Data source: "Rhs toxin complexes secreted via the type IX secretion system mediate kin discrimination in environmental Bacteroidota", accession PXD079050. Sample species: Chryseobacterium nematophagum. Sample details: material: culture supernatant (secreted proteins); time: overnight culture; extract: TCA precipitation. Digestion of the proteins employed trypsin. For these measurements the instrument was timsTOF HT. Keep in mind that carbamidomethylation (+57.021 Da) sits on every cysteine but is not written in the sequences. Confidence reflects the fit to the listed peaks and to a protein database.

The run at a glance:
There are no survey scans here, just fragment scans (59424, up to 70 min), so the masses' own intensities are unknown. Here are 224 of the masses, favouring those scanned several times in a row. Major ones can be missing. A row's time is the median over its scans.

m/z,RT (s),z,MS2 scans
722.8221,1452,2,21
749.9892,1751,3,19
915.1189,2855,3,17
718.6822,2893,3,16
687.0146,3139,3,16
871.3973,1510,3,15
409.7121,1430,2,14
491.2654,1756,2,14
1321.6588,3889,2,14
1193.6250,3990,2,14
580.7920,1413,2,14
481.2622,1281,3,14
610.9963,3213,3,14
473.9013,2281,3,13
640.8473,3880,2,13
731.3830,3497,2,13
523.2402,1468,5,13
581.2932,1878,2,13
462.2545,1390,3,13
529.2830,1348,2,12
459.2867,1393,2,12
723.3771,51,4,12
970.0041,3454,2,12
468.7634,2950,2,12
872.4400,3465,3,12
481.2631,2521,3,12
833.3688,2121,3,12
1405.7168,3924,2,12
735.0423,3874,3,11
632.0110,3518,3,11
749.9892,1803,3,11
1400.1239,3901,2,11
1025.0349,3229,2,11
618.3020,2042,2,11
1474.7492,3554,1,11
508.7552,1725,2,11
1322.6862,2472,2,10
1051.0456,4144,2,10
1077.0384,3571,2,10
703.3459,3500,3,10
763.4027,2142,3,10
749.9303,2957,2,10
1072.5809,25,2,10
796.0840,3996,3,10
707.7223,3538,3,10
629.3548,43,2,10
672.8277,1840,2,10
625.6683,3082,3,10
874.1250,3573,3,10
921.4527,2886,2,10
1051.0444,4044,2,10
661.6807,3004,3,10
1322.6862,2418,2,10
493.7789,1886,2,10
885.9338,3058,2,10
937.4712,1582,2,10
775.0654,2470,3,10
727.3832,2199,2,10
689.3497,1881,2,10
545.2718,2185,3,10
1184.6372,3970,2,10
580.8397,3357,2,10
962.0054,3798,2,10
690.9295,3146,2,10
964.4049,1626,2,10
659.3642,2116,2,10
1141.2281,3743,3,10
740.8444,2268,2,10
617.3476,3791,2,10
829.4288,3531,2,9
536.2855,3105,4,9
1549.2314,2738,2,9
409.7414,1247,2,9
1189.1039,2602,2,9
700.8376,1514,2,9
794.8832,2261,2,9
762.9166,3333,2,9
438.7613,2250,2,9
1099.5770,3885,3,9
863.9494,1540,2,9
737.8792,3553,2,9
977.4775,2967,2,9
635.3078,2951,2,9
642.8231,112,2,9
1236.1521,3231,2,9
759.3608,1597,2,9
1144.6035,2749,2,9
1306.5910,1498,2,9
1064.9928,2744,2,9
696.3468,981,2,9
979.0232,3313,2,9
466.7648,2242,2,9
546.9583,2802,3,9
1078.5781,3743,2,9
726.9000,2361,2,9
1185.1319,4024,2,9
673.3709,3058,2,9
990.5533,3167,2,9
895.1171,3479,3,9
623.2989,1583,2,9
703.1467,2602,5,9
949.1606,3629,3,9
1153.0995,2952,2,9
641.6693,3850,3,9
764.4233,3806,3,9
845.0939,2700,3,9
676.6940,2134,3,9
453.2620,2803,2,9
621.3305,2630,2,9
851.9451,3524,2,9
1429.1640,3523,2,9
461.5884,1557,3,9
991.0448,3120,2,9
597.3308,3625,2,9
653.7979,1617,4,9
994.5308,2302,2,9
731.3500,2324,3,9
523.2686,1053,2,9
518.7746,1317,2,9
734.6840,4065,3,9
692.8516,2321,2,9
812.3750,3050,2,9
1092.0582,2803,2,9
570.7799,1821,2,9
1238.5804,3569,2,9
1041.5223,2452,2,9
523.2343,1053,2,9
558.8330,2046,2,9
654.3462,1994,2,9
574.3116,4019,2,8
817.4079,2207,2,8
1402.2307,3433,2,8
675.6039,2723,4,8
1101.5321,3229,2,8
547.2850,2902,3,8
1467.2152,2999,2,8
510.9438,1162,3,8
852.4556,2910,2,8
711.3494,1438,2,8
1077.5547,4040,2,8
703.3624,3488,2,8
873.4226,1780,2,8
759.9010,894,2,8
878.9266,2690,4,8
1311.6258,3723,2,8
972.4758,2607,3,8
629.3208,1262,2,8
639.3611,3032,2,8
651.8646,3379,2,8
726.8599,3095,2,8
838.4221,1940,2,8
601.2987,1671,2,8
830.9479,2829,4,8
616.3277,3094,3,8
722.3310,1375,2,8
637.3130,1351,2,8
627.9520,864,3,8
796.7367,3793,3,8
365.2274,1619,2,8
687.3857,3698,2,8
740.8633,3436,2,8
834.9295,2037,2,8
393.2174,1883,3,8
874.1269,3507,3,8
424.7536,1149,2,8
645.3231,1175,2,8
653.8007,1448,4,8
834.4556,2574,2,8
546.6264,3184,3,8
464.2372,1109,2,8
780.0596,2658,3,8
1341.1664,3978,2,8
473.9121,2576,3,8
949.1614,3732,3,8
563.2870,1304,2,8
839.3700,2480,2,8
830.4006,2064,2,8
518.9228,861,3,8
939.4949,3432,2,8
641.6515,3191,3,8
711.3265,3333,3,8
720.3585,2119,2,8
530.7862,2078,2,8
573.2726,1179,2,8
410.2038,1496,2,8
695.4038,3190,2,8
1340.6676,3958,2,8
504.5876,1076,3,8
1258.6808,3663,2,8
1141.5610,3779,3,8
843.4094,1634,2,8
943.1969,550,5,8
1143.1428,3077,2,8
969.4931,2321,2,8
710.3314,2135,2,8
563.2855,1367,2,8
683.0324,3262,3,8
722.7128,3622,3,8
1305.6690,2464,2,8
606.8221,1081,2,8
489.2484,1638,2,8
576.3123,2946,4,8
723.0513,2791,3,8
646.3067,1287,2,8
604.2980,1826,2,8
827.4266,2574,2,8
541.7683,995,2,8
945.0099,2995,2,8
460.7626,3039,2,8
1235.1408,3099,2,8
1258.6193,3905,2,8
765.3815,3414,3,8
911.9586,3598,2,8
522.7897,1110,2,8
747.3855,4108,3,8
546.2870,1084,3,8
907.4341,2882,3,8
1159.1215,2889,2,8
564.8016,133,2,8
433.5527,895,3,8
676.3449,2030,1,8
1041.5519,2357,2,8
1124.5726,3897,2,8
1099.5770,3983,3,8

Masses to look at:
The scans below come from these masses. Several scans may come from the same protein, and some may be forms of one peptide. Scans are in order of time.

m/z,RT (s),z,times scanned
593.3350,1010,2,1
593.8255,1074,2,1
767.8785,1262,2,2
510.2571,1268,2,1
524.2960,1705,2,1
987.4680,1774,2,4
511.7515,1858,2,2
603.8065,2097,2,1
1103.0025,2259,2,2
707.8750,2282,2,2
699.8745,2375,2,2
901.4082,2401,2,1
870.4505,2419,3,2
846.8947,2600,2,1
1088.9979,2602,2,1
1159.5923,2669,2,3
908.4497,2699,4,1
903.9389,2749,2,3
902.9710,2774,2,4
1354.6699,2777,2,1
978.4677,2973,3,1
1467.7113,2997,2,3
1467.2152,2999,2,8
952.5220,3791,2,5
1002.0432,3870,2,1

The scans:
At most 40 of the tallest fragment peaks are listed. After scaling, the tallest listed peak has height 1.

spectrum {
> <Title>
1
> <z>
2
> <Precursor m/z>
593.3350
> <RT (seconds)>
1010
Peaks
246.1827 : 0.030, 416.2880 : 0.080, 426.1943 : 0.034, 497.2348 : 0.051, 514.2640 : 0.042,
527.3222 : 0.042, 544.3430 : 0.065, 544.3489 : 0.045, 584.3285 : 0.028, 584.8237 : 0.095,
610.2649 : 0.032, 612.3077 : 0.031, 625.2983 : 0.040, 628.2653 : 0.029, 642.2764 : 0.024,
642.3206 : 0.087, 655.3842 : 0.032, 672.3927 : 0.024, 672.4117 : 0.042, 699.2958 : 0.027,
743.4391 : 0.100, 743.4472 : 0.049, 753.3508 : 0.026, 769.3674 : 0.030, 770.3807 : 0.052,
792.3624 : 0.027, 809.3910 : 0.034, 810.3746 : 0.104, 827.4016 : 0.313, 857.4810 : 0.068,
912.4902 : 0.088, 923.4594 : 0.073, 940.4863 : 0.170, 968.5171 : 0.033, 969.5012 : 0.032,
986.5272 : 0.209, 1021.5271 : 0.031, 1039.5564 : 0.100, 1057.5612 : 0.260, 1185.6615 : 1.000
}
Hits: {"KAENAQQGIVK": 0.99}
Protein: Beta-glucosidase (D1632_13005, A0A3M7L715)
Peak annotations: 246.1827 (y2); 416.2880 (y4); 544.3430 (y5); 672.4117 (y6); 743.4391 (y7); 857.4810 (y8); 986.5272 (y9); 1057.5612 (y10); 514.2640 (b5); 642.3206 (b6); 770.3807 (b7); 827.4016 (b8); 940.4863 (b9); 1039.5564 (b10); 527.3222 (y5-NH3); 655.3842 (y6-NH3); 968.5171 (y9-H2O); 969.5012 (y9-NH3); 426.1943 (b4-NH3); 497.2348 (b5-NH3); 625.2983 (b6-NH3); 753.3508 (b7-NH3); 809.3910 (b8-H2O); 810.3746 (b8-NH3); 923.4594 (b9-NH3); 912.4902 (a9); 584.3285 (prec-H2O++); 584.8237 (prec-NH3++); 1185.6615 (prec)

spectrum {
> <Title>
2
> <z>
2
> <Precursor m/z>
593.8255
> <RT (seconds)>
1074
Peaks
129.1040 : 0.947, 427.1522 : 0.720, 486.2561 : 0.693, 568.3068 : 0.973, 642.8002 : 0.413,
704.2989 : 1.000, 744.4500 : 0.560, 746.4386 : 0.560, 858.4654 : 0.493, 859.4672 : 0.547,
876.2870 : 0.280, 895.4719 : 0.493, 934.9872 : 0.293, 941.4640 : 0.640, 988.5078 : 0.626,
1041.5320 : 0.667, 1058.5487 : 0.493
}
Hits: {"KAENAQ[Deamidated]QGIVK": 0.35, "KAENAQQ[Deamidated]GIVK": 0.30, "KAEN[Deamidated]AQQGIVK": 0.20}
The doubt is over which residue is modified.
Protein: Beta-glucosidase (D1632_13005, A0A3M7L715)
Peak annotations, taking the likeliest candidate: 858.4654 (y8); 1058.5487 (y10); 941.4640 (b9); 129.1040 (y1-H2O); 1041.5320 (y10-NH3)

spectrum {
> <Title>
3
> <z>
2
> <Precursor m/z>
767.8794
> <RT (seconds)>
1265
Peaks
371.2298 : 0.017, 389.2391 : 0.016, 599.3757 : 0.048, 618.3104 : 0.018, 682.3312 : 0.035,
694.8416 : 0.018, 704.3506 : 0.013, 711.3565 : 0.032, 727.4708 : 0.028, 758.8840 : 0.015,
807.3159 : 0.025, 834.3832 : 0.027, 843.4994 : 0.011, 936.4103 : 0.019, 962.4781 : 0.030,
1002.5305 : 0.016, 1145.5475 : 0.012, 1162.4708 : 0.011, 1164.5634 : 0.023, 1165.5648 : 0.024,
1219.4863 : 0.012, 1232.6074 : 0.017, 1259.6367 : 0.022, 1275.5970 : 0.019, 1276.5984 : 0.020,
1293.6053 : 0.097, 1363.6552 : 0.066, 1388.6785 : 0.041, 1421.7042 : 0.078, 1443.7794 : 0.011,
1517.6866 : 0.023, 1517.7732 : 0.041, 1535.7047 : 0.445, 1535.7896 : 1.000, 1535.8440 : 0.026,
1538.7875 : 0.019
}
Hits: not identified
Several fragments fit a peptide of similar m/z: LKECCDKPLLEK (2+, m/z 766.89): 371.2298 (b3); 389.2391 (y3); 599.3757 (y5); 727.4708 (y6); 1002.5305 (y8)

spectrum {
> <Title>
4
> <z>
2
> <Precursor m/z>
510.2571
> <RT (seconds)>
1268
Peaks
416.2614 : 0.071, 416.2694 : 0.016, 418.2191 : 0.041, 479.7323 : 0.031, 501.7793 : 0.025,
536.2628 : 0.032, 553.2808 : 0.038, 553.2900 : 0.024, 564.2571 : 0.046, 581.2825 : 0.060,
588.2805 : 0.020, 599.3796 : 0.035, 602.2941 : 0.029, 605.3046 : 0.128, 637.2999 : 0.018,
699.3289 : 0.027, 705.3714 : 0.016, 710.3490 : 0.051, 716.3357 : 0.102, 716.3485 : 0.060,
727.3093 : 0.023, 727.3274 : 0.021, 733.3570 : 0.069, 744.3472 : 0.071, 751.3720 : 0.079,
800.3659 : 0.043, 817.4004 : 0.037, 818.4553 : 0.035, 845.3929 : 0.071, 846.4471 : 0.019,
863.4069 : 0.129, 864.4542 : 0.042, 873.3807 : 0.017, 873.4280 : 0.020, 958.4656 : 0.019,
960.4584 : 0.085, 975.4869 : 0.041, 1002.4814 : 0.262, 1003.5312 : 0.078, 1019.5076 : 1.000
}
Hits: {"RFNYYTR": 0.99}
Protein: T9SS C-terminal target domain-containing protein (D1632_04700, A0A3M7LCL1)
Peak annotations: 602.2941 (y4); 716.3357 (y5); 863.4069 (y6); 418.2191 (b3); 581.2825 (b4); 744.3472 (b5); 845.3929 (b6); 564.2571 (b4-NH3); 553.2900 (a4); 716.3485 (a5); 817.4004 (a6); 1019.5076 (prec)
Probably mixed in: RIYGDAGIR (2+, m/z 510.78): 416.2614 (y4); 605.3046 (b5); 733.3570 (b7); 751.3720 (y7); 846.4471 (b8); 864.4542 (y8)

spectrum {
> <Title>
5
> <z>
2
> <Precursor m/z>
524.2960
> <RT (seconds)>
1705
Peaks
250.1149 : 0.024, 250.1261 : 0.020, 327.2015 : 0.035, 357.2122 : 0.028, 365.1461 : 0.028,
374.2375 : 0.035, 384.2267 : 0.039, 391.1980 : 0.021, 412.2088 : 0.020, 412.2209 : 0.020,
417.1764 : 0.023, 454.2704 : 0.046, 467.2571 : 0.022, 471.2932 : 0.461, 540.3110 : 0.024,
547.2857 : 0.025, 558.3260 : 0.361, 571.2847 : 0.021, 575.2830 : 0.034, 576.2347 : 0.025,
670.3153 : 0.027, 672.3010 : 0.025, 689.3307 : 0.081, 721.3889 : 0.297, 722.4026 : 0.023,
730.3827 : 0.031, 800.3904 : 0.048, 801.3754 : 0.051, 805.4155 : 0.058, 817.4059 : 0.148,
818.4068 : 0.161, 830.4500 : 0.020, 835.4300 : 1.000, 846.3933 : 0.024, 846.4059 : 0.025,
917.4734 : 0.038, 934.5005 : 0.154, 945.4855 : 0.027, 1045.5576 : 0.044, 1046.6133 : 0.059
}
Hits: {"LVNYSPNIK": 0.99}
Protein: T9SS C-terminal target domain-containing protein (D1632_04700, A0A3M7LCL1)
Peak annotations: 374.2375 (y3); 471.2932 (y4); 558.3260 (y5); 721.3889 (y6); 835.4300 (y7); 934.5005 (y8); 327.2015 (b3); 357.2122 (y3-NH3); 454.2704 (y4-NH3); 540.3110 (y5-H2O); 818.4068 (y7-NH3); 917.4734 (y8-NH3); 365.1461 (internal-NYS); 412.2209 (internal-SPNI)

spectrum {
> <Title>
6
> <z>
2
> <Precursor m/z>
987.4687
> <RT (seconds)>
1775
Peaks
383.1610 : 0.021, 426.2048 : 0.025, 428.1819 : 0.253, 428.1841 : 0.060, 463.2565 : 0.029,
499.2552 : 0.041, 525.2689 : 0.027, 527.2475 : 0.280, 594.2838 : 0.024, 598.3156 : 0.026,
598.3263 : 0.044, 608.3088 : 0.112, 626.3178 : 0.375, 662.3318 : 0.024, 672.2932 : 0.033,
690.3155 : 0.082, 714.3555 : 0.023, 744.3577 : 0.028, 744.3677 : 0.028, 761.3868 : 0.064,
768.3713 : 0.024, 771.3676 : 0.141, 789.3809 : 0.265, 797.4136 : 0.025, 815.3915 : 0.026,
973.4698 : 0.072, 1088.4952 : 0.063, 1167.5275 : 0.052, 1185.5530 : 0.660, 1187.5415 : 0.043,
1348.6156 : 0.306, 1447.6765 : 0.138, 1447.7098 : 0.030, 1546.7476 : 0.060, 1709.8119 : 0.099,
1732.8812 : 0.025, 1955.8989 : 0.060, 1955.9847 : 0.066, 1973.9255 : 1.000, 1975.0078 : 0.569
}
Hits: {"TYYVVYPN[Deamidated]GTTGHSTNAK": 0.99}
Protein: T9SS C-terminal target domain-containing protein (D1632_04700, A0A3M7LCL1)
Peak annotations: 714.3555 (y7); 815.3915 (y8); 973.4698 (y10); 1088.4952 (y11); 1185.5530 (y12); 1348.6156 (y13); 1447.6765 (y14); 1546.7476 (y15); 1709.8119 (y16); 428.1819 (b3); 527.2475 (b4); 626.3178 (b5); 789.3809 (b6); 1167.5275 (y12-H2O); 608.3088 (b5-H2O); 771.3676 (b6-H2O); 499.2552 (a4); 598.3263 (a5); 761.3868 (a6); 1973.9255 (prec); 426.2048 (internal-YYV); 525.2689 (internal-YYVV)

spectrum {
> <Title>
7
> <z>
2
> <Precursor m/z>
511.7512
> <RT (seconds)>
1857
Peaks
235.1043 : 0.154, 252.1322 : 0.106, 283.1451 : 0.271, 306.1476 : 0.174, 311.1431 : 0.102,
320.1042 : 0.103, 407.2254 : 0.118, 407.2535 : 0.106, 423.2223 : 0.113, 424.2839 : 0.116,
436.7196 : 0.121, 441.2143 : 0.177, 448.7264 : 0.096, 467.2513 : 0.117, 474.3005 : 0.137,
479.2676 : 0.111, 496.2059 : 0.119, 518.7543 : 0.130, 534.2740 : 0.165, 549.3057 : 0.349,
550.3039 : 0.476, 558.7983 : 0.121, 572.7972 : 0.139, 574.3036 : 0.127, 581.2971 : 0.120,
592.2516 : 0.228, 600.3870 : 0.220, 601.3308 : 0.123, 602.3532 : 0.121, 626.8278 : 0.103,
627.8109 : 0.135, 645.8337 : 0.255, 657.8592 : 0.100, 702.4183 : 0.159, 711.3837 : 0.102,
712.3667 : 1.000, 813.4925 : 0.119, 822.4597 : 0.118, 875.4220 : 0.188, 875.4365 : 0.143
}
Hits: {"FYYAAYPK": 0.99}
Protein: Uncharacterized protein (D1632_04535, A0A3M7LG06)
Peak annotations: 407.2254 (y3); 549.3057 (y5); 712.3667 (y6); 875.4365 (y7); 311.1431 (b2); 283.1451 (a2); 306.1476 (internal-YAA)

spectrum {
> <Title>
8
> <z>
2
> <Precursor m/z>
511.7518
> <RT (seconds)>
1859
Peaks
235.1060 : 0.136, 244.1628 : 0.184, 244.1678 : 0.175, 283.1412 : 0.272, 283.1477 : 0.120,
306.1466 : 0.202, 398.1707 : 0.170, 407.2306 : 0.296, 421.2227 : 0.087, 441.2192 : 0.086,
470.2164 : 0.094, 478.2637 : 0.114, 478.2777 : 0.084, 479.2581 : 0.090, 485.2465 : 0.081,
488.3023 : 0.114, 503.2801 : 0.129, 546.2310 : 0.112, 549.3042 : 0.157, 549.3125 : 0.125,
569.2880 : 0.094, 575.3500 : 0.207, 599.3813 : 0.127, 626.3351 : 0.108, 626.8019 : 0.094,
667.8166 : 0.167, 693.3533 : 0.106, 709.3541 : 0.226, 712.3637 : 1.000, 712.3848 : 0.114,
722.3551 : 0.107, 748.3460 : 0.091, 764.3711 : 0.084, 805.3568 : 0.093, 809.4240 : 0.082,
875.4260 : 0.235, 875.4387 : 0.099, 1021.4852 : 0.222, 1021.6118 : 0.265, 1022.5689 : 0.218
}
Same precursor as scan 7 and at about the same time. The peaks in common include that scan's y3, y5, y6 and y7.
Hits: {"FYYAAYPK": 0.99}
Protein: Uncharacterized protein (D1632_04535, A0A3M7LG06)
Peak annotations: 244.1678 (y2); 407.2306 (y3); 478.2637 (y4); 549.3042 (y5); 712.3637 (y6); 875.4260 (y7); 283.1412 (a2); 306.1466 (internal-YAA); 398.1707 (internal-YYA)

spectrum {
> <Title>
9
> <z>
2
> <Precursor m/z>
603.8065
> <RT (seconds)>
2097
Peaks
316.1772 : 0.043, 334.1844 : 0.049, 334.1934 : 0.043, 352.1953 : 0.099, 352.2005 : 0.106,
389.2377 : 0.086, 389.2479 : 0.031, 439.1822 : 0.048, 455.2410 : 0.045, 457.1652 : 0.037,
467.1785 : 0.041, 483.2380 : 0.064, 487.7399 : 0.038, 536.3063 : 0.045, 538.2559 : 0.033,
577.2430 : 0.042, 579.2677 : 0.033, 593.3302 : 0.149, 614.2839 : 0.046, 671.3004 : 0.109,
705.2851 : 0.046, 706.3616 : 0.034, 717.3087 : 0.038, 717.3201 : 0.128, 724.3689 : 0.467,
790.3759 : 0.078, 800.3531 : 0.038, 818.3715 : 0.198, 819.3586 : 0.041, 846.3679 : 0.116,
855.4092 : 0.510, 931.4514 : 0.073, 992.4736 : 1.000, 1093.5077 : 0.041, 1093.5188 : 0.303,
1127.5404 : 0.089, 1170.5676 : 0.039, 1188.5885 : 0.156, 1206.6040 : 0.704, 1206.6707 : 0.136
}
Hits: {"LTHMMGFLEK": 0.99}
Protein: Beta-glucosidase (D1632_13005, A0A3M7L715)
Peak annotations: 389.2377 (y3); 536.3063 (y4); 593.3302 (y5); 724.3689 (y6); 855.4092 (y7); 992.4736 (y8); 1093.5188 (y9); 352.2005 (b3); 483.2380 (b4); 614.2839 (b5); 671.3004 (b6); 818.3715 (b7); 931.4514 (b8); 706.3616 (y6-H2O); 538.2559 (y9-H2O++); 334.1844 (b3-H2O); 800.3531 (b7-H2O); 455.2410 (a4); 790.3759 (a7); 1206.6040 (prec); 457.1652 (internal-HMMG); 467.1785 (internal-MMGF)

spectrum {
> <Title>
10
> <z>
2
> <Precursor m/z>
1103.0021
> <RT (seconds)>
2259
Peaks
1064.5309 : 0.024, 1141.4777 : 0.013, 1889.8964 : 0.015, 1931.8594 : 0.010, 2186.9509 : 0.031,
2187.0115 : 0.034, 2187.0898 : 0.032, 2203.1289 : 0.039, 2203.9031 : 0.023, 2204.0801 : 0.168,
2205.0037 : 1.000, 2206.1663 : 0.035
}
Hits: {"AEDWSIMNGHPISQEYAEK": 0.60}
Protein: Uncharacterized protein (D1632_04535, A0A3M7LG06), if the peptide is right
Peak annotations: 1064.5309 (y9); 1889.8964 (y16); 1141.4777 (b10); 2205.0037 (prec)

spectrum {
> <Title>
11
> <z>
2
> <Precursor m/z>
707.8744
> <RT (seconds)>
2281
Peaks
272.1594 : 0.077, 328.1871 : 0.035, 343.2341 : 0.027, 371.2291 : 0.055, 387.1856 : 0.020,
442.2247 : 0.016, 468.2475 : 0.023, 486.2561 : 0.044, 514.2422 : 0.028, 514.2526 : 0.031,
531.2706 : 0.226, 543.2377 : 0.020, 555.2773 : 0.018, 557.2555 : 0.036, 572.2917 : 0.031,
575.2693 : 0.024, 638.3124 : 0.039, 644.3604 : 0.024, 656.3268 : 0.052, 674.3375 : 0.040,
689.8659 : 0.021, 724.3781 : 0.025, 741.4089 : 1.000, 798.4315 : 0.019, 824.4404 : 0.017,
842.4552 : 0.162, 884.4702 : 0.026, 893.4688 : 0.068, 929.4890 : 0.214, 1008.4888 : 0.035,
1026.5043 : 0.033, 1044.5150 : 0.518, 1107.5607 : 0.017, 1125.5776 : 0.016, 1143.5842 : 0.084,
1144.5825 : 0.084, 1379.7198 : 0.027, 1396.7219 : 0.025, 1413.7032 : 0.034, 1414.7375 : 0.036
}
Hits: {"TGLVMGGHTEITAK": 0.60}
Protein: Acetyl-CoA C-acetyltransferase (D1631_02370, A0A3M7TBS7), if the peptide is right
Peak annotations: 1044.5150 (y10); 1143.5842 (y11); 572.2917 (y11++); 272.1594 (b3); 371.2291 (b4); 644.3604 (y6-H2O); 1026.5043 (y10-H2O); 514.2526 (y10-NH3++); 1125.5776 (y11-H2O); 343.2341 (a4); 1414.7375 (prec); 1144.5825 (y11 13C)

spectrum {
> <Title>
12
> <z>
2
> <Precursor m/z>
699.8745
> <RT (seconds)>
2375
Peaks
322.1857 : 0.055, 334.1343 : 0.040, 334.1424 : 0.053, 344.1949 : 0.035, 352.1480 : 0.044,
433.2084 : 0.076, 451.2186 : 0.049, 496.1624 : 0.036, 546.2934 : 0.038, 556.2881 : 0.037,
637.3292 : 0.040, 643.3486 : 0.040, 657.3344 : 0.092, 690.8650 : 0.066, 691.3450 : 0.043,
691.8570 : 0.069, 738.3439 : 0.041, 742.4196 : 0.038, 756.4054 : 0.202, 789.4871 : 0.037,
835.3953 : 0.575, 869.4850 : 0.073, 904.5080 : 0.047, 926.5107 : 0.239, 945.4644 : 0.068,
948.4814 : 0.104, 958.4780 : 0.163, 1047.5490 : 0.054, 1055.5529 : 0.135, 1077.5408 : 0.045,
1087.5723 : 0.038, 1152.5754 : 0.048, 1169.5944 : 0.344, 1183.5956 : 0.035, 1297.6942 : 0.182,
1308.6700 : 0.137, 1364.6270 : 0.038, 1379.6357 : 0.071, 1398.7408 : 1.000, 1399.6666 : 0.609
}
Hits: {"TKNEGIVTFFSR": 0.99}
Protein: Histidine biosynthesis bifunctional protein HisIE (hisI, A0A3M7LBF5)
Peak annotations: 556.2881 (y4); 657.3344 (y5); 756.4054 (y6); 869.4850 (y7); 926.5107 (y8); 1055.5529 (y9); 1169.5944 (y10); 1297.6942 (y11); 344.1949 (b3); 643.3486 (b6); 742.4196 (b7); 1152.5754 (y10-NH3); 690.8650 (prec-H2O++); 1398.7408 (prec)

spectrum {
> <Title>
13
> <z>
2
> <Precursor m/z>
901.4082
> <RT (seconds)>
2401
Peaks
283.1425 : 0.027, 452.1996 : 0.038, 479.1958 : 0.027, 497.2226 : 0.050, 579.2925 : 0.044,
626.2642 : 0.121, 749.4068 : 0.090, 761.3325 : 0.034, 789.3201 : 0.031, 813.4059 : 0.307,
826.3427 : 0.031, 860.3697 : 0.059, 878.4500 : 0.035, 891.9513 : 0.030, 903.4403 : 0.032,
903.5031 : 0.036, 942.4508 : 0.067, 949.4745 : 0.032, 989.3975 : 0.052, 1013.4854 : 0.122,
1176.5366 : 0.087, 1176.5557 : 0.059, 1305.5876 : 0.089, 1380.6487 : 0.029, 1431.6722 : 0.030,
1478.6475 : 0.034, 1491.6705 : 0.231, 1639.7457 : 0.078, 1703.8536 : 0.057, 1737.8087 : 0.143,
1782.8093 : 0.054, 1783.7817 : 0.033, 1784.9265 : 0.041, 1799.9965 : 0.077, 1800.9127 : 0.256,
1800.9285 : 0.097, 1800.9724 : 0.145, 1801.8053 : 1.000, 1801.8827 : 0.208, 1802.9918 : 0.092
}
Hits: {"YFWEYAEPHSM[Oxidation]LGR": 0.99}
Protein: Beta-glucosidase (D1632_13005, A0A3M7L715)
Peak annotations: 579.2925 (y5); 813.4059 (y7); 942.4508 (y8); 1013.4854 (y9); 1176.5557 (y10); 1305.5876 (y11); 1491.6705 (y12); 497.2226 (b3); 626.2642 (b4); 789.3201 (b5); 860.3697 (b6); 989.3975 (b7); 749.4068 (y7-CH4SO); 878.4500 (y8-CH4SO); 283.1425 (a2); 761.3325 (a5); 1801.8053 (prec); 479.1958 (internal-WEY)

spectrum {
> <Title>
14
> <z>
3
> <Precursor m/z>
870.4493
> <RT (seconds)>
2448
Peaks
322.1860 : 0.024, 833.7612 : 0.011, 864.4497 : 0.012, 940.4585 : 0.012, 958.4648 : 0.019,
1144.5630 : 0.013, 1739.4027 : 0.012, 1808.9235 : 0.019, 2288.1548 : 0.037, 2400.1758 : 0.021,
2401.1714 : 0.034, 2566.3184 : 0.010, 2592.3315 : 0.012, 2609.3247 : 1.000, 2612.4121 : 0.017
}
Hits: unidentified

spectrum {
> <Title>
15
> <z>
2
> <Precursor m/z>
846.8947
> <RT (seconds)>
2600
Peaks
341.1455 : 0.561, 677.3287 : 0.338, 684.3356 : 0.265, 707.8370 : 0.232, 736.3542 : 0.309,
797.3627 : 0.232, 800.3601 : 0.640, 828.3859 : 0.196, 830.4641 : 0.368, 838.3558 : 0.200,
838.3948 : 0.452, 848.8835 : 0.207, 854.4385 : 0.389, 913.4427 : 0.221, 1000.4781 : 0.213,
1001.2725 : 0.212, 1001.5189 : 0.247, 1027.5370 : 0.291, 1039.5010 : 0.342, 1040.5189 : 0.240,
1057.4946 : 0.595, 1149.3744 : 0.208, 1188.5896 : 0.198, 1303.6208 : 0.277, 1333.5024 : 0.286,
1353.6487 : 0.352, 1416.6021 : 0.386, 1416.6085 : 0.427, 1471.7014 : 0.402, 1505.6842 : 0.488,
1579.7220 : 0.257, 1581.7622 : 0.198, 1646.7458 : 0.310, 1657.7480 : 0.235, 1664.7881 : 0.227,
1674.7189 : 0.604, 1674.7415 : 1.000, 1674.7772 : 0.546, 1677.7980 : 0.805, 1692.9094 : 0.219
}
Hits: {"GYGPNYWGLTASYSR picked at isotope +1": 0.80}
Protein: Beta-glucosidase (D1632_13005, A0A3M7L715), if the peptide is right
Peak annotations: 684.3356 (y6); 854.4385 (y8); 1040.5189 (y9); 707.8370 (y12++); 1471.7014 (y13); 736.3542 (y13++); 838.3558 (b7)

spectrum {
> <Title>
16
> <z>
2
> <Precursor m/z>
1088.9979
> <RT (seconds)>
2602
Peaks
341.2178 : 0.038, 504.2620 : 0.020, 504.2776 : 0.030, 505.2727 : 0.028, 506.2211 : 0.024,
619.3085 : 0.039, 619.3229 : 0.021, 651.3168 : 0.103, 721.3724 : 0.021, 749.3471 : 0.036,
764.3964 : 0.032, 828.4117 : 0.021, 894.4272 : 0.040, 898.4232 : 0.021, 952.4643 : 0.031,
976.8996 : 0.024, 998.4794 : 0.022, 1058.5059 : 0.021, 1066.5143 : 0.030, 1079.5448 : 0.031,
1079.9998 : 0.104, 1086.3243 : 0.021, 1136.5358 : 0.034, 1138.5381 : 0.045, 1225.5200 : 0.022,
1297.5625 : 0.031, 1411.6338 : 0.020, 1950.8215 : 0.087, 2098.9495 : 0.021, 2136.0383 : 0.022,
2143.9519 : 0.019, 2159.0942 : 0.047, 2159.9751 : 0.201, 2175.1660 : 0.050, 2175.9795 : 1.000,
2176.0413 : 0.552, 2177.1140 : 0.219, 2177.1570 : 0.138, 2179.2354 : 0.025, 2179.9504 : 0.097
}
Hits: {"LLNYDFNCANGMIM[Oxidation]NTAAK": 0.99}
Protein: Uncharacterized protein (D1632_04535, A0A3M7LG06)
Peak annotations: 651.3168 (y6); 764.3964 (y7); 952.4643 (y9); 1066.5143 (y10); 1297.5625 (y12); 1411.6338 (y13); 1950.8215 (y17); 341.2178 (b3); 504.2776 (b4); 619.3085 (b5); 1225.5200 (b10); 749.3471 (b6-NH3); 1079.9998 (prec-H2O++)

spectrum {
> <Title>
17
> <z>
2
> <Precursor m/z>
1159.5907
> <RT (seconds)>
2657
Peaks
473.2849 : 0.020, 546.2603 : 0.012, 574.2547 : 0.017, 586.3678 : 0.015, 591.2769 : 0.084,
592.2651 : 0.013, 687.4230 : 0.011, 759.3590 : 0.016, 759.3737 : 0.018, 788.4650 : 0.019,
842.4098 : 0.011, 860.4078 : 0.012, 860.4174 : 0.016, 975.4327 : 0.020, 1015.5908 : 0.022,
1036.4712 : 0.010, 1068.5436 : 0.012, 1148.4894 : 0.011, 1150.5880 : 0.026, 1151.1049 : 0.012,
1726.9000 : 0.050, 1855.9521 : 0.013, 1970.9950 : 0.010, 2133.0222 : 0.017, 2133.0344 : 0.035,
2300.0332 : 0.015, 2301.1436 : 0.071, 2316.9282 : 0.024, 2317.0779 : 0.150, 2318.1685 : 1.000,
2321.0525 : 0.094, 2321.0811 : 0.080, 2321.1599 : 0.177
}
Hits: {"IAYNEPATNGDGVNLTTIQGIR picked at isotope +1": 0.85}
Protein: T9SS C-terminal target domain-containing protein (D1632_04700, A0A3M7LCL1)
Peak annotations: 473.2849 (y4); 586.3678 (y5); 687.4230 (y6); 788.4650 (y7); 1015.5908 (y9); 1726.9000 (y17); 1855.9521 (y18); 2133.0344 (y20); 591.2769 (b5); 759.3737 (b7); 860.4174 (b8); 574.2547 (b5-NH3); 842.4098 (b8-H2O); 1150.5880 (prec-NH3++)

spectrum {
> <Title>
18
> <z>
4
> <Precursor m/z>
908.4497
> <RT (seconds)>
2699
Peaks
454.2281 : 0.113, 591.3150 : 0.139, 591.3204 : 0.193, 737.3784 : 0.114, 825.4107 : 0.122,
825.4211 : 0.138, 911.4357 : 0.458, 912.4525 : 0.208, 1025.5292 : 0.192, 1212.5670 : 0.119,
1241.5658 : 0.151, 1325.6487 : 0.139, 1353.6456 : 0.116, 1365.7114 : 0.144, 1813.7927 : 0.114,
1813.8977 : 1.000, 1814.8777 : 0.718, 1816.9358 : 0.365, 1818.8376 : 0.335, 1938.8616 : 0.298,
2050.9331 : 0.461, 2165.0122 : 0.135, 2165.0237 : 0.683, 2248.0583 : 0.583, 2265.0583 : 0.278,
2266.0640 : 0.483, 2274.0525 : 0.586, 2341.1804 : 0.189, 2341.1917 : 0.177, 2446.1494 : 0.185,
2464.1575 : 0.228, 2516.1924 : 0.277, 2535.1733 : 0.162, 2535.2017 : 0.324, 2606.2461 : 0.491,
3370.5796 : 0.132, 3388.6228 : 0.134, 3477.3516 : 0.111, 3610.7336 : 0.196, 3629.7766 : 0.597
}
Hits: {"NKDGSVGYNAHFPQNDHGIITPTAALSSFPYSPK": 0.90}
Protein: Beta-glucosidase (D1632_13005, A0A3M7L715)
Peak annotations: 591.3150 (y5); 825.4107 (y7); 912.4525 (y8); 1025.5292 (y9); 1365.7114 (y13); 2341.1804 (y22); 3388.6228 (y32); 1938.8616 (b18); 2165.0122 (b20); 2266.0640 (b21); 2464.1575 (b23); 2535.2017 (b24); 2606.2461 (b25); 2248.0583 (b21-H2O); 2446.1494 (b23-H2O); 3370.5796 (b32-NH3)

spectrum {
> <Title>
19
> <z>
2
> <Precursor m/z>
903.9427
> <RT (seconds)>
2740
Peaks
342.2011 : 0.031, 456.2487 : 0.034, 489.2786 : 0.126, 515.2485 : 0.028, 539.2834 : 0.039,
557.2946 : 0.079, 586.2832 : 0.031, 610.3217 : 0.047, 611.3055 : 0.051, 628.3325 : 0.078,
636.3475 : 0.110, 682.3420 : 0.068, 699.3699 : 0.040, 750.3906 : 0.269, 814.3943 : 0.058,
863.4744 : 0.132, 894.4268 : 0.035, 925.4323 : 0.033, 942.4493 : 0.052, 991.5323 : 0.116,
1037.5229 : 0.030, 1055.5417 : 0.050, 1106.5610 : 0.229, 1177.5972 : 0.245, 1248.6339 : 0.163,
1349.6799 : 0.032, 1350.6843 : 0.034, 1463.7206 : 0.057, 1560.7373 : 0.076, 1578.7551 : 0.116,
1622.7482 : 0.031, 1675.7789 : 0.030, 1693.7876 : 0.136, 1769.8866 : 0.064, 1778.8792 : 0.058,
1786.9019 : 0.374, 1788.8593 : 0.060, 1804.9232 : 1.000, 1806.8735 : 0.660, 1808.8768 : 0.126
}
Hits: {"LNDNTAADQINFSNLR picked at isotope +1": 0.55, "LN[Deamidated]DNTAADQINFSNLR": 0.45}
The extra dalton could be deamidation or an isotope peak.
Protein: a variant or close relative of T9SS C-terminal target domain-containing protein (D1632_04700, A0A3M7LCL1)
Peak annotations, taking the likeliest candidate: 489.2786 (y4); 636.3475 (y5); 750.3906 (y6); 863.4744 (y7); 991.5323 (y8); 1106.5610 (y9); 1177.5972 (y10); 1248.6339 (y11); 1349.6799 (y12); 1463.7206 (y13); 1578.7551 (y14); 1560.7373 (y14-H2O); 1675.7789 (y15-NH3); 1350.6843 (y12 13C)

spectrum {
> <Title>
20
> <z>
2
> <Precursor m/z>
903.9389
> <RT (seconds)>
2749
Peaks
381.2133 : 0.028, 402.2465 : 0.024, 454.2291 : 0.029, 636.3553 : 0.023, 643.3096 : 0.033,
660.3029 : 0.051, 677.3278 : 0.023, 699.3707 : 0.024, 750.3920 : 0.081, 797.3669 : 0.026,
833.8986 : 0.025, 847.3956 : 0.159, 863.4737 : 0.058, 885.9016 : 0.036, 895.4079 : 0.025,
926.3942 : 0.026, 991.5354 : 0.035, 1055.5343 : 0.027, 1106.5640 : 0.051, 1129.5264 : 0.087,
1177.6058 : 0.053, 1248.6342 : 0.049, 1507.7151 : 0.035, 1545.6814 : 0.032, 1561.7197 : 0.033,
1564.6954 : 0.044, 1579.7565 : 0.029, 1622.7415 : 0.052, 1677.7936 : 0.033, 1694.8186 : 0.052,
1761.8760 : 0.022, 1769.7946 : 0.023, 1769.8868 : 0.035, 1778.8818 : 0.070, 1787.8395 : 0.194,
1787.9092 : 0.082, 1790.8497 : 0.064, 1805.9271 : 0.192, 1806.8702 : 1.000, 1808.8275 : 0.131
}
Hits: {"LNDN[Deamidated]TAADQINFSNLR": 0.70, "LN[Deamidated]DNTAADQINFSNLR": 0.25}
The doubt is over which residue is modified.
Protein: a variant or close relative of T9SS C-terminal target domain-containing protein (D1632_04700, A0A3M7LCL1)
Peak annotations, taking the likeliest candidate: 402.2465 (y3); 636.3553 (y5); 750.3920 (y6); 863.4737 (y7); 991.5354 (y8); 1106.5640 (y9); 1177.6058 (y10); 1248.6342 (y11); 1579.7565 (y14); 847.3956 (y15++); 1561.7197 (y14-H2O); 926.3942 (b9-H2O); 1806.8702 (prec)

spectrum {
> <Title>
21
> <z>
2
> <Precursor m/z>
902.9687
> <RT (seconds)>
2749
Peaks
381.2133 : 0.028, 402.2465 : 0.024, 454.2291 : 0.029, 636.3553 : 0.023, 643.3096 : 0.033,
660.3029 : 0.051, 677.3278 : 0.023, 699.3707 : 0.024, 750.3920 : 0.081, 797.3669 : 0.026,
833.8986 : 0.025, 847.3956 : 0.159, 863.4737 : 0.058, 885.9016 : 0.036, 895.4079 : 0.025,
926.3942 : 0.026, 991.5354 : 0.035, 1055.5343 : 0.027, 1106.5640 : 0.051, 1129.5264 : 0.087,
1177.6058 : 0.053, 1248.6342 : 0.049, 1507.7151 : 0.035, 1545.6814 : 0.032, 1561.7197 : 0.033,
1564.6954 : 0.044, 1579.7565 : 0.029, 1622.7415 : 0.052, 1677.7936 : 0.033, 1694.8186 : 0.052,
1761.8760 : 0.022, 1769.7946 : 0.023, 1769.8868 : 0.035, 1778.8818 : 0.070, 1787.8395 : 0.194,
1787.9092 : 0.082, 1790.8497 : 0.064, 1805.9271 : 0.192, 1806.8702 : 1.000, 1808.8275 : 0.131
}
Hits: {"LLDNTAADQLNFSNLR": 0.99}
Protein: T9SS C-terminal target domain-containing protein (D1632_04700, A0A3M7LCL1)
Peak annotations: 402.2465 (y3); 636.3553 (y5); 750.3920 (y6); 863.4737 (y7); 991.5354 (y8); 1106.5640 (y9); 1177.6058 (y10); 1248.6342 (y11); 699.3707 (b7); 1055.5343 (b10); 1561.7197 (y14-NH3); 797.3669 (b8-NH3)

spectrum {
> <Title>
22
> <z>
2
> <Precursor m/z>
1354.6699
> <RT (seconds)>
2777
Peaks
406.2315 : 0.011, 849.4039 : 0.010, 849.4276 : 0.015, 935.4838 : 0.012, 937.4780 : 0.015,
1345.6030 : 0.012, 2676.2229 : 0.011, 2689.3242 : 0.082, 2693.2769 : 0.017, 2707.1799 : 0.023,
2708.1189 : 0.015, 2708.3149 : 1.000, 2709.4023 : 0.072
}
Hits: {"YSQ[Deamidated]NELLTWNNPNVVSQNVTTASK": 0.20, "YSQNELLTWNNPNVVSQNVTTASK picked at isotope +1": 0.15, "YSQN[Deamidated]ELLTWNNPNVVSQNVTTASK": 0.15}
Protein: T9SS C-terminal target domain-containing protein (D1632_04700, A0A3M7LCL1), if the peptide is right
Peak annotations, taking the likeliest candidate: 406.2315 (y4); 935.4838 (y9); 849.4039 (b7); 2708.3149 (prec)

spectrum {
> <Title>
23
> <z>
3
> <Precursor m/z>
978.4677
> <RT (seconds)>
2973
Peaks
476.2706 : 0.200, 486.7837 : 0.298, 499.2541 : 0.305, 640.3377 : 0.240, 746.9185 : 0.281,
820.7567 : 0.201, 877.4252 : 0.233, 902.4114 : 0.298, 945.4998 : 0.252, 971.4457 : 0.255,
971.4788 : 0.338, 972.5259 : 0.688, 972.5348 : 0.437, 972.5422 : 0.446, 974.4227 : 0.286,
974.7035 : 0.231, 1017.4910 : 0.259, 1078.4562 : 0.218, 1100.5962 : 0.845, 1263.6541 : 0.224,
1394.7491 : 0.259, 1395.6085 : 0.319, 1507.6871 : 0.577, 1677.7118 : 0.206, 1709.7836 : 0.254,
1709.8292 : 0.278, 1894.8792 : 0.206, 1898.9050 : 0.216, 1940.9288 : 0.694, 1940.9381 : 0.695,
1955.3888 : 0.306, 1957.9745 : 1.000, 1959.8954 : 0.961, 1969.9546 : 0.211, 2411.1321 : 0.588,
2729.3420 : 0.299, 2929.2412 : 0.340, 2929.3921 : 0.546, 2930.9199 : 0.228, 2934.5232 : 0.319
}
Hits: {"QGDVVSVTNSEYDLYYGAPSNVVLDTK": 0.90}
Protein: T9SS C-terminal target domain-containing protein (D1632_04700, A0A3M7LCL1)
Peak annotations: 476.2706 (y4); 972.5348 (y9); 1100.5962 (y11); 1263.6541 (y12); 1017.4910 (y18++); 499.2541 (b5); 1507.6871 (b14)

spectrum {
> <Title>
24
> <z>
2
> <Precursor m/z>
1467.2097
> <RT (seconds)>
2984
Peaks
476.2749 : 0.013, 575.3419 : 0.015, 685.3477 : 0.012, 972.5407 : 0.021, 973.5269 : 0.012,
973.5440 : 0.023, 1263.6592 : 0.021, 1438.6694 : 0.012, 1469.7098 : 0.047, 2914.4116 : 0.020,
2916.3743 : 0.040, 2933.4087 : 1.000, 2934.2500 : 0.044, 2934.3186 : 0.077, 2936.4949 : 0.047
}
The same neutral mass as scan 23, in a different charge state and at about the same time. Recurring here: that scan's y4, y9 and y12.
Hits: {"QGDVVSVTNSEYDLYYGAPSNVVLDTK": 0.60}
Protein: T9SS C-terminal target domain-containing protein (D1632_04700, A0A3M7LCL1), if the peptide is right
Peak annotations: 476.2749 (y4); 575.3419 (y5); 972.5407 (y9); 1263.6592 (y12); 685.3477 (b7); 2933.4087 (prec); 973.5440 (y9 13C)

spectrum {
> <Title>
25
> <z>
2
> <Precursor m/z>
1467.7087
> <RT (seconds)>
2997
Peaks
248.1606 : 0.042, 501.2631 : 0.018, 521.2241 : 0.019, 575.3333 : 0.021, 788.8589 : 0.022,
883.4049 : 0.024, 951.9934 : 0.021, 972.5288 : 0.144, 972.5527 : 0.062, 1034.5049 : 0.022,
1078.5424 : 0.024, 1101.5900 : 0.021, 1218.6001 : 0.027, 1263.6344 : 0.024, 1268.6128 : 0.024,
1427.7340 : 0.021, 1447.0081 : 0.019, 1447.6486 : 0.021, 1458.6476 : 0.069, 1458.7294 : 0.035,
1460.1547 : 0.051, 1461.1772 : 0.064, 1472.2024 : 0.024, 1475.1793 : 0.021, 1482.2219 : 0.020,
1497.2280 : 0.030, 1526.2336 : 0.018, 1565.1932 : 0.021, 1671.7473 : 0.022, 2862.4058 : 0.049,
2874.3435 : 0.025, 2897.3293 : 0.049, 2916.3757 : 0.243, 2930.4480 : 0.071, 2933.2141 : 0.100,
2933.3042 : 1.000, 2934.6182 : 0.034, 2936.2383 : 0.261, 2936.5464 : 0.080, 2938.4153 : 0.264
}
Hits: {"QGDVVSVTNSEYDLYYGAPSNVVLDTK picked at isotope +1": 0.25, "QGDVVSVTN[Deamidated]SEYDLYYGAPSNVVLDTK": 0.15, "Q[Deamidated]GDVVSVTNSEYDLYYGAPSNVVLDTK": 0.15}
Protein: T9SS C-terminal target domain-containing protein (D1632_04700, A0A3M7LCL1), if the peptide is right
Peak annotations, taking the likeliest candidate: 248.1606 (y2); 575.3333 (y5); 972.5288 (y9); 1263.6344 (y12); 883.4049 (b9-NH3)

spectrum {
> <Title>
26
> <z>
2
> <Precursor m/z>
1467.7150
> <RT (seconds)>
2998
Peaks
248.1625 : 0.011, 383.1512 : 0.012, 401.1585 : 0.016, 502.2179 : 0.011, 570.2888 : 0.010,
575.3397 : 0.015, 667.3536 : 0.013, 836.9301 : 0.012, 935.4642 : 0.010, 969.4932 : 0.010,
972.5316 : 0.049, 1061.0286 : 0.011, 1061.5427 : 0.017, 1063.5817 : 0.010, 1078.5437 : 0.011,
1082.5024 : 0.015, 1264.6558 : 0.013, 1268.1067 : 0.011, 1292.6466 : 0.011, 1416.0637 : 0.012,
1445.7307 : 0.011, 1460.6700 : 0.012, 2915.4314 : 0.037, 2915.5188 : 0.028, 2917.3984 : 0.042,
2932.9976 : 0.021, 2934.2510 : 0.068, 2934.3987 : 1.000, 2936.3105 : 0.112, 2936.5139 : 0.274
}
Hits: {"QGDVVSVTNSEYDLYYGAPSNVVLDTK picked at isotope +1": 0.35, "Q[Deamidated]GDVVSVTNSEYDLYYGAPSNVVLDTK": 0.15, "QGDVVSVTN[Deamidated]SEYDLYYGAPSNVVLDTK": 0.05}
Protein: T9SS C-terminal target domain-containing protein (D1632_04700, A0A3M7LCL1), if the peptide is right
Peak annotations, taking the likeliest candidate: 248.1625 (y2); 575.3397 (y5); 972.5316 (y9); 383.1512 (b4-NH3); 667.3536 (b7-H2O)

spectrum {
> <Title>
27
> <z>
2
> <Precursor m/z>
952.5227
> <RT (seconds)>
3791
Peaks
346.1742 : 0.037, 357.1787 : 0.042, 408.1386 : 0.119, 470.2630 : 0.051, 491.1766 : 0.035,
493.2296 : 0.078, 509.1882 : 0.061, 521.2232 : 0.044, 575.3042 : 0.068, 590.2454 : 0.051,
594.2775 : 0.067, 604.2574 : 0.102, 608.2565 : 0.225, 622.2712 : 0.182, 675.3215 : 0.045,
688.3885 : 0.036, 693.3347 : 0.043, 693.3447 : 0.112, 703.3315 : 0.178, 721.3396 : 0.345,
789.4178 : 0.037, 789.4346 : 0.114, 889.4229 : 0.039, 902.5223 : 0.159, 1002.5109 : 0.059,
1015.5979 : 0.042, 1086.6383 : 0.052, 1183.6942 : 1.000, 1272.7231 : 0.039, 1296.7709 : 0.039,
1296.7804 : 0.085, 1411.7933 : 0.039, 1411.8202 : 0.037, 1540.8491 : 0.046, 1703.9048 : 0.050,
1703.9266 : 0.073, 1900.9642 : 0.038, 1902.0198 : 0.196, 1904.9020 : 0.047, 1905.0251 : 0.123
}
Hits: {"VSLINDGPVTIVMDSITK picked at isotope +2": 0.30, "FGSLVIKRNFFQQYR picked at isotope +1": 0.25}
Another sequence also explains some of the peaks.
Protein: D-aminoacyl-tRNA deacylase (dtd, A0A3M7LCI3), if the peptide is right
Peak annotations, taking the likeliest candidate: 1902.0198 (prec)

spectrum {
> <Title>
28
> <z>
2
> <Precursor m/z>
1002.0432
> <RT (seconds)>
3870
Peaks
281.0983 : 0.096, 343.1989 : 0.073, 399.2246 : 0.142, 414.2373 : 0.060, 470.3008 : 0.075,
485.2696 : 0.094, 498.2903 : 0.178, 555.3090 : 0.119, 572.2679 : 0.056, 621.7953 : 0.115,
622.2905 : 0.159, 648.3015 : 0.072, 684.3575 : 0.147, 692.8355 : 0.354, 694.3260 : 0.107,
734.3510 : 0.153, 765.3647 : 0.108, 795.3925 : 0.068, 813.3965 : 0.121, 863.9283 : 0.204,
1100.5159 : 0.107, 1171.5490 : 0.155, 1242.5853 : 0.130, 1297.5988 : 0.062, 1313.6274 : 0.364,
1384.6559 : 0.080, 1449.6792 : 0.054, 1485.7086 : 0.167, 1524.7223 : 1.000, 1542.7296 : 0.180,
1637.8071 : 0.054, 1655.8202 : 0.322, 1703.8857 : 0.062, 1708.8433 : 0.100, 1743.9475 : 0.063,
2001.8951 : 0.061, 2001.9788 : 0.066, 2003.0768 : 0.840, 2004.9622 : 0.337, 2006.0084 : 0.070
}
Hits: {"VSLINDGPVTIVMDSITKT": 0.60}
Protein: D-aminoacyl-tRNA deacylase (dtd, A0A3M7LCI3), if the peptide is right
Peak annotations: 795.3925 (y7); 1703.8857 (y16); 2003.0768 (prec)

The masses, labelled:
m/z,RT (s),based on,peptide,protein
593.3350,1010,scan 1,KAENAQQGIVK,Beta-glucosidase (A0A3M7L715)
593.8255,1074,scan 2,KAENAQ[Deamidated]QGIVK (site uncertain),Beta-glucosidase (A0A3M7L715)
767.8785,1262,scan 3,not assigned,-
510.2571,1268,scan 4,RFNYYTR,T9SS C-terminal target domain-containing protein (A0A3M7LCL1)
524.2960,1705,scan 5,LVNYSPNIK,T9SS C-terminal target domain-containing protein (A0A3M7LCL1)
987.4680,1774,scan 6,TYYVVYPN[Deamidated]GTTGHSTNAK,T9SS C-terminal target domain-containing protein (A0A3M7LCL1)
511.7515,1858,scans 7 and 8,FYYAAYPK,Uncharacterized protein (A0A3M7LG06)
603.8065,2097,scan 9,LTHMMGFLEK,Beta-glucosidase (A0A3M7L715)
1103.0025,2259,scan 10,AEDWSIMNGHPISQEYAEK (uncertain),"Uncharacterized protein (A0A3M7LG06), if the peptide is right"
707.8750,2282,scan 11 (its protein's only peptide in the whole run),TGLVMGGHTEITAK (uncertain),"Acetyl-CoA C-acetyltransferase (A0A3M7TBS7), if the peptide is right (rests on one peptide)"
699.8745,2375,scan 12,TKNEGIVTFFSR,hisI
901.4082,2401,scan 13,YFWEYAEPHSM[Oxidation]LGR,Beta-glucosidase (A0A3M7L715)
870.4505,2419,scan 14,not assigned,-
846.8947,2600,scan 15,GYGPNYWGLTASYSR picked at isotope +1 (uncertain),"Beta-glucosidase (A0A3M7L715), if the peptide is right"
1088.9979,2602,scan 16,LLNYDFNCANGMIM[Oxidation]NTAAK,Uncharacterized protein (A0A3M7LG06)
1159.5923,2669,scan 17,IAYNEPATNGDGVNLTTIQGIR picked at isotope +1,T9SS C-terminal target domain-containing protein (A0A3M7LCL1)
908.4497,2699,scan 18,NKDGSVGYNAHFPQNDHGIITPTAALSSFPYSPK,Beta-glucosidase (A0A3M7L715)
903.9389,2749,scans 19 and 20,LNDN[Deamidated]TAADQINFSNLR (site uncertain),a variant or close relative of T9SS C-terminal target domain-containing protein (A0A3M7LCL1)
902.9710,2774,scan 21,LLDNTAADQLNFSNLR,T9SS C-terminal target domain-containing protein (A0A3M7LCL1)
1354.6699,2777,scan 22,YSQ[Deamidated]NELLTWNNPNVVSQNVTTASK (only a guess),"T9SS C-terminal target domain-containing protein (A0A3M7LCL1), if the peptide is right"
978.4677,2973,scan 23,QGDVVSVTNSEYDLYYGAPSNVVLDTK,T9SS C-terminal target domain-containing protein (A0A3M7LCL1)
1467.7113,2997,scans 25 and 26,QGDVVSVTNSEYDLYYGAPSNVVLDTK picked at isotope +1 (only a guess),"T9SS C-terminal target domain-containing protein (A0A3M7LCL1), if the peptide is right"
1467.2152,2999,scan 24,QGDVVSVTNSEYDLYYGAPSNVVLDTK (uncertain),"T9SS C-terminal target domain-containing protein (A0A3M7LCL1), if the peptide is right"
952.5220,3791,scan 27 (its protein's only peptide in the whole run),VSLINDGPVTIVMDSITK picked at isotope +2 (only a guess),"dtd, if the peptide is right (rests on one peptide)"
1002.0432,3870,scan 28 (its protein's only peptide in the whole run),VSLINDGPVTIVMDSITKT (uncertain),"dtd, if the peptide is right (rests on one peptide)"

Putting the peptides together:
- Scans 1, 2, 9, 13 and 18: 4 peptides of Beta-glucosidase (D1632_13005, A0A3M7L715). These scans cover residues 25-35, 54-67, 114-123 and 344-377 of its 462 residues. Scan 15 may belong here too.
- Scans 4, 5, 6, 17, 19, 20, 21 and 23: 7 peptides of T9SS C-terminal target domain-containing protein (D1632_04700, A0A3M7LCL1) or of its close relatives. Scans 22, 24, 25 and 26 may belong here too.
- Scans 7, 8 and 16: 2 peptides of Uncharacterized protein (D1632_04535, A0A3M7LG06). These scans cover residues 87-94 and 131-149 of its 176 residues. Scan 10 may belong here too.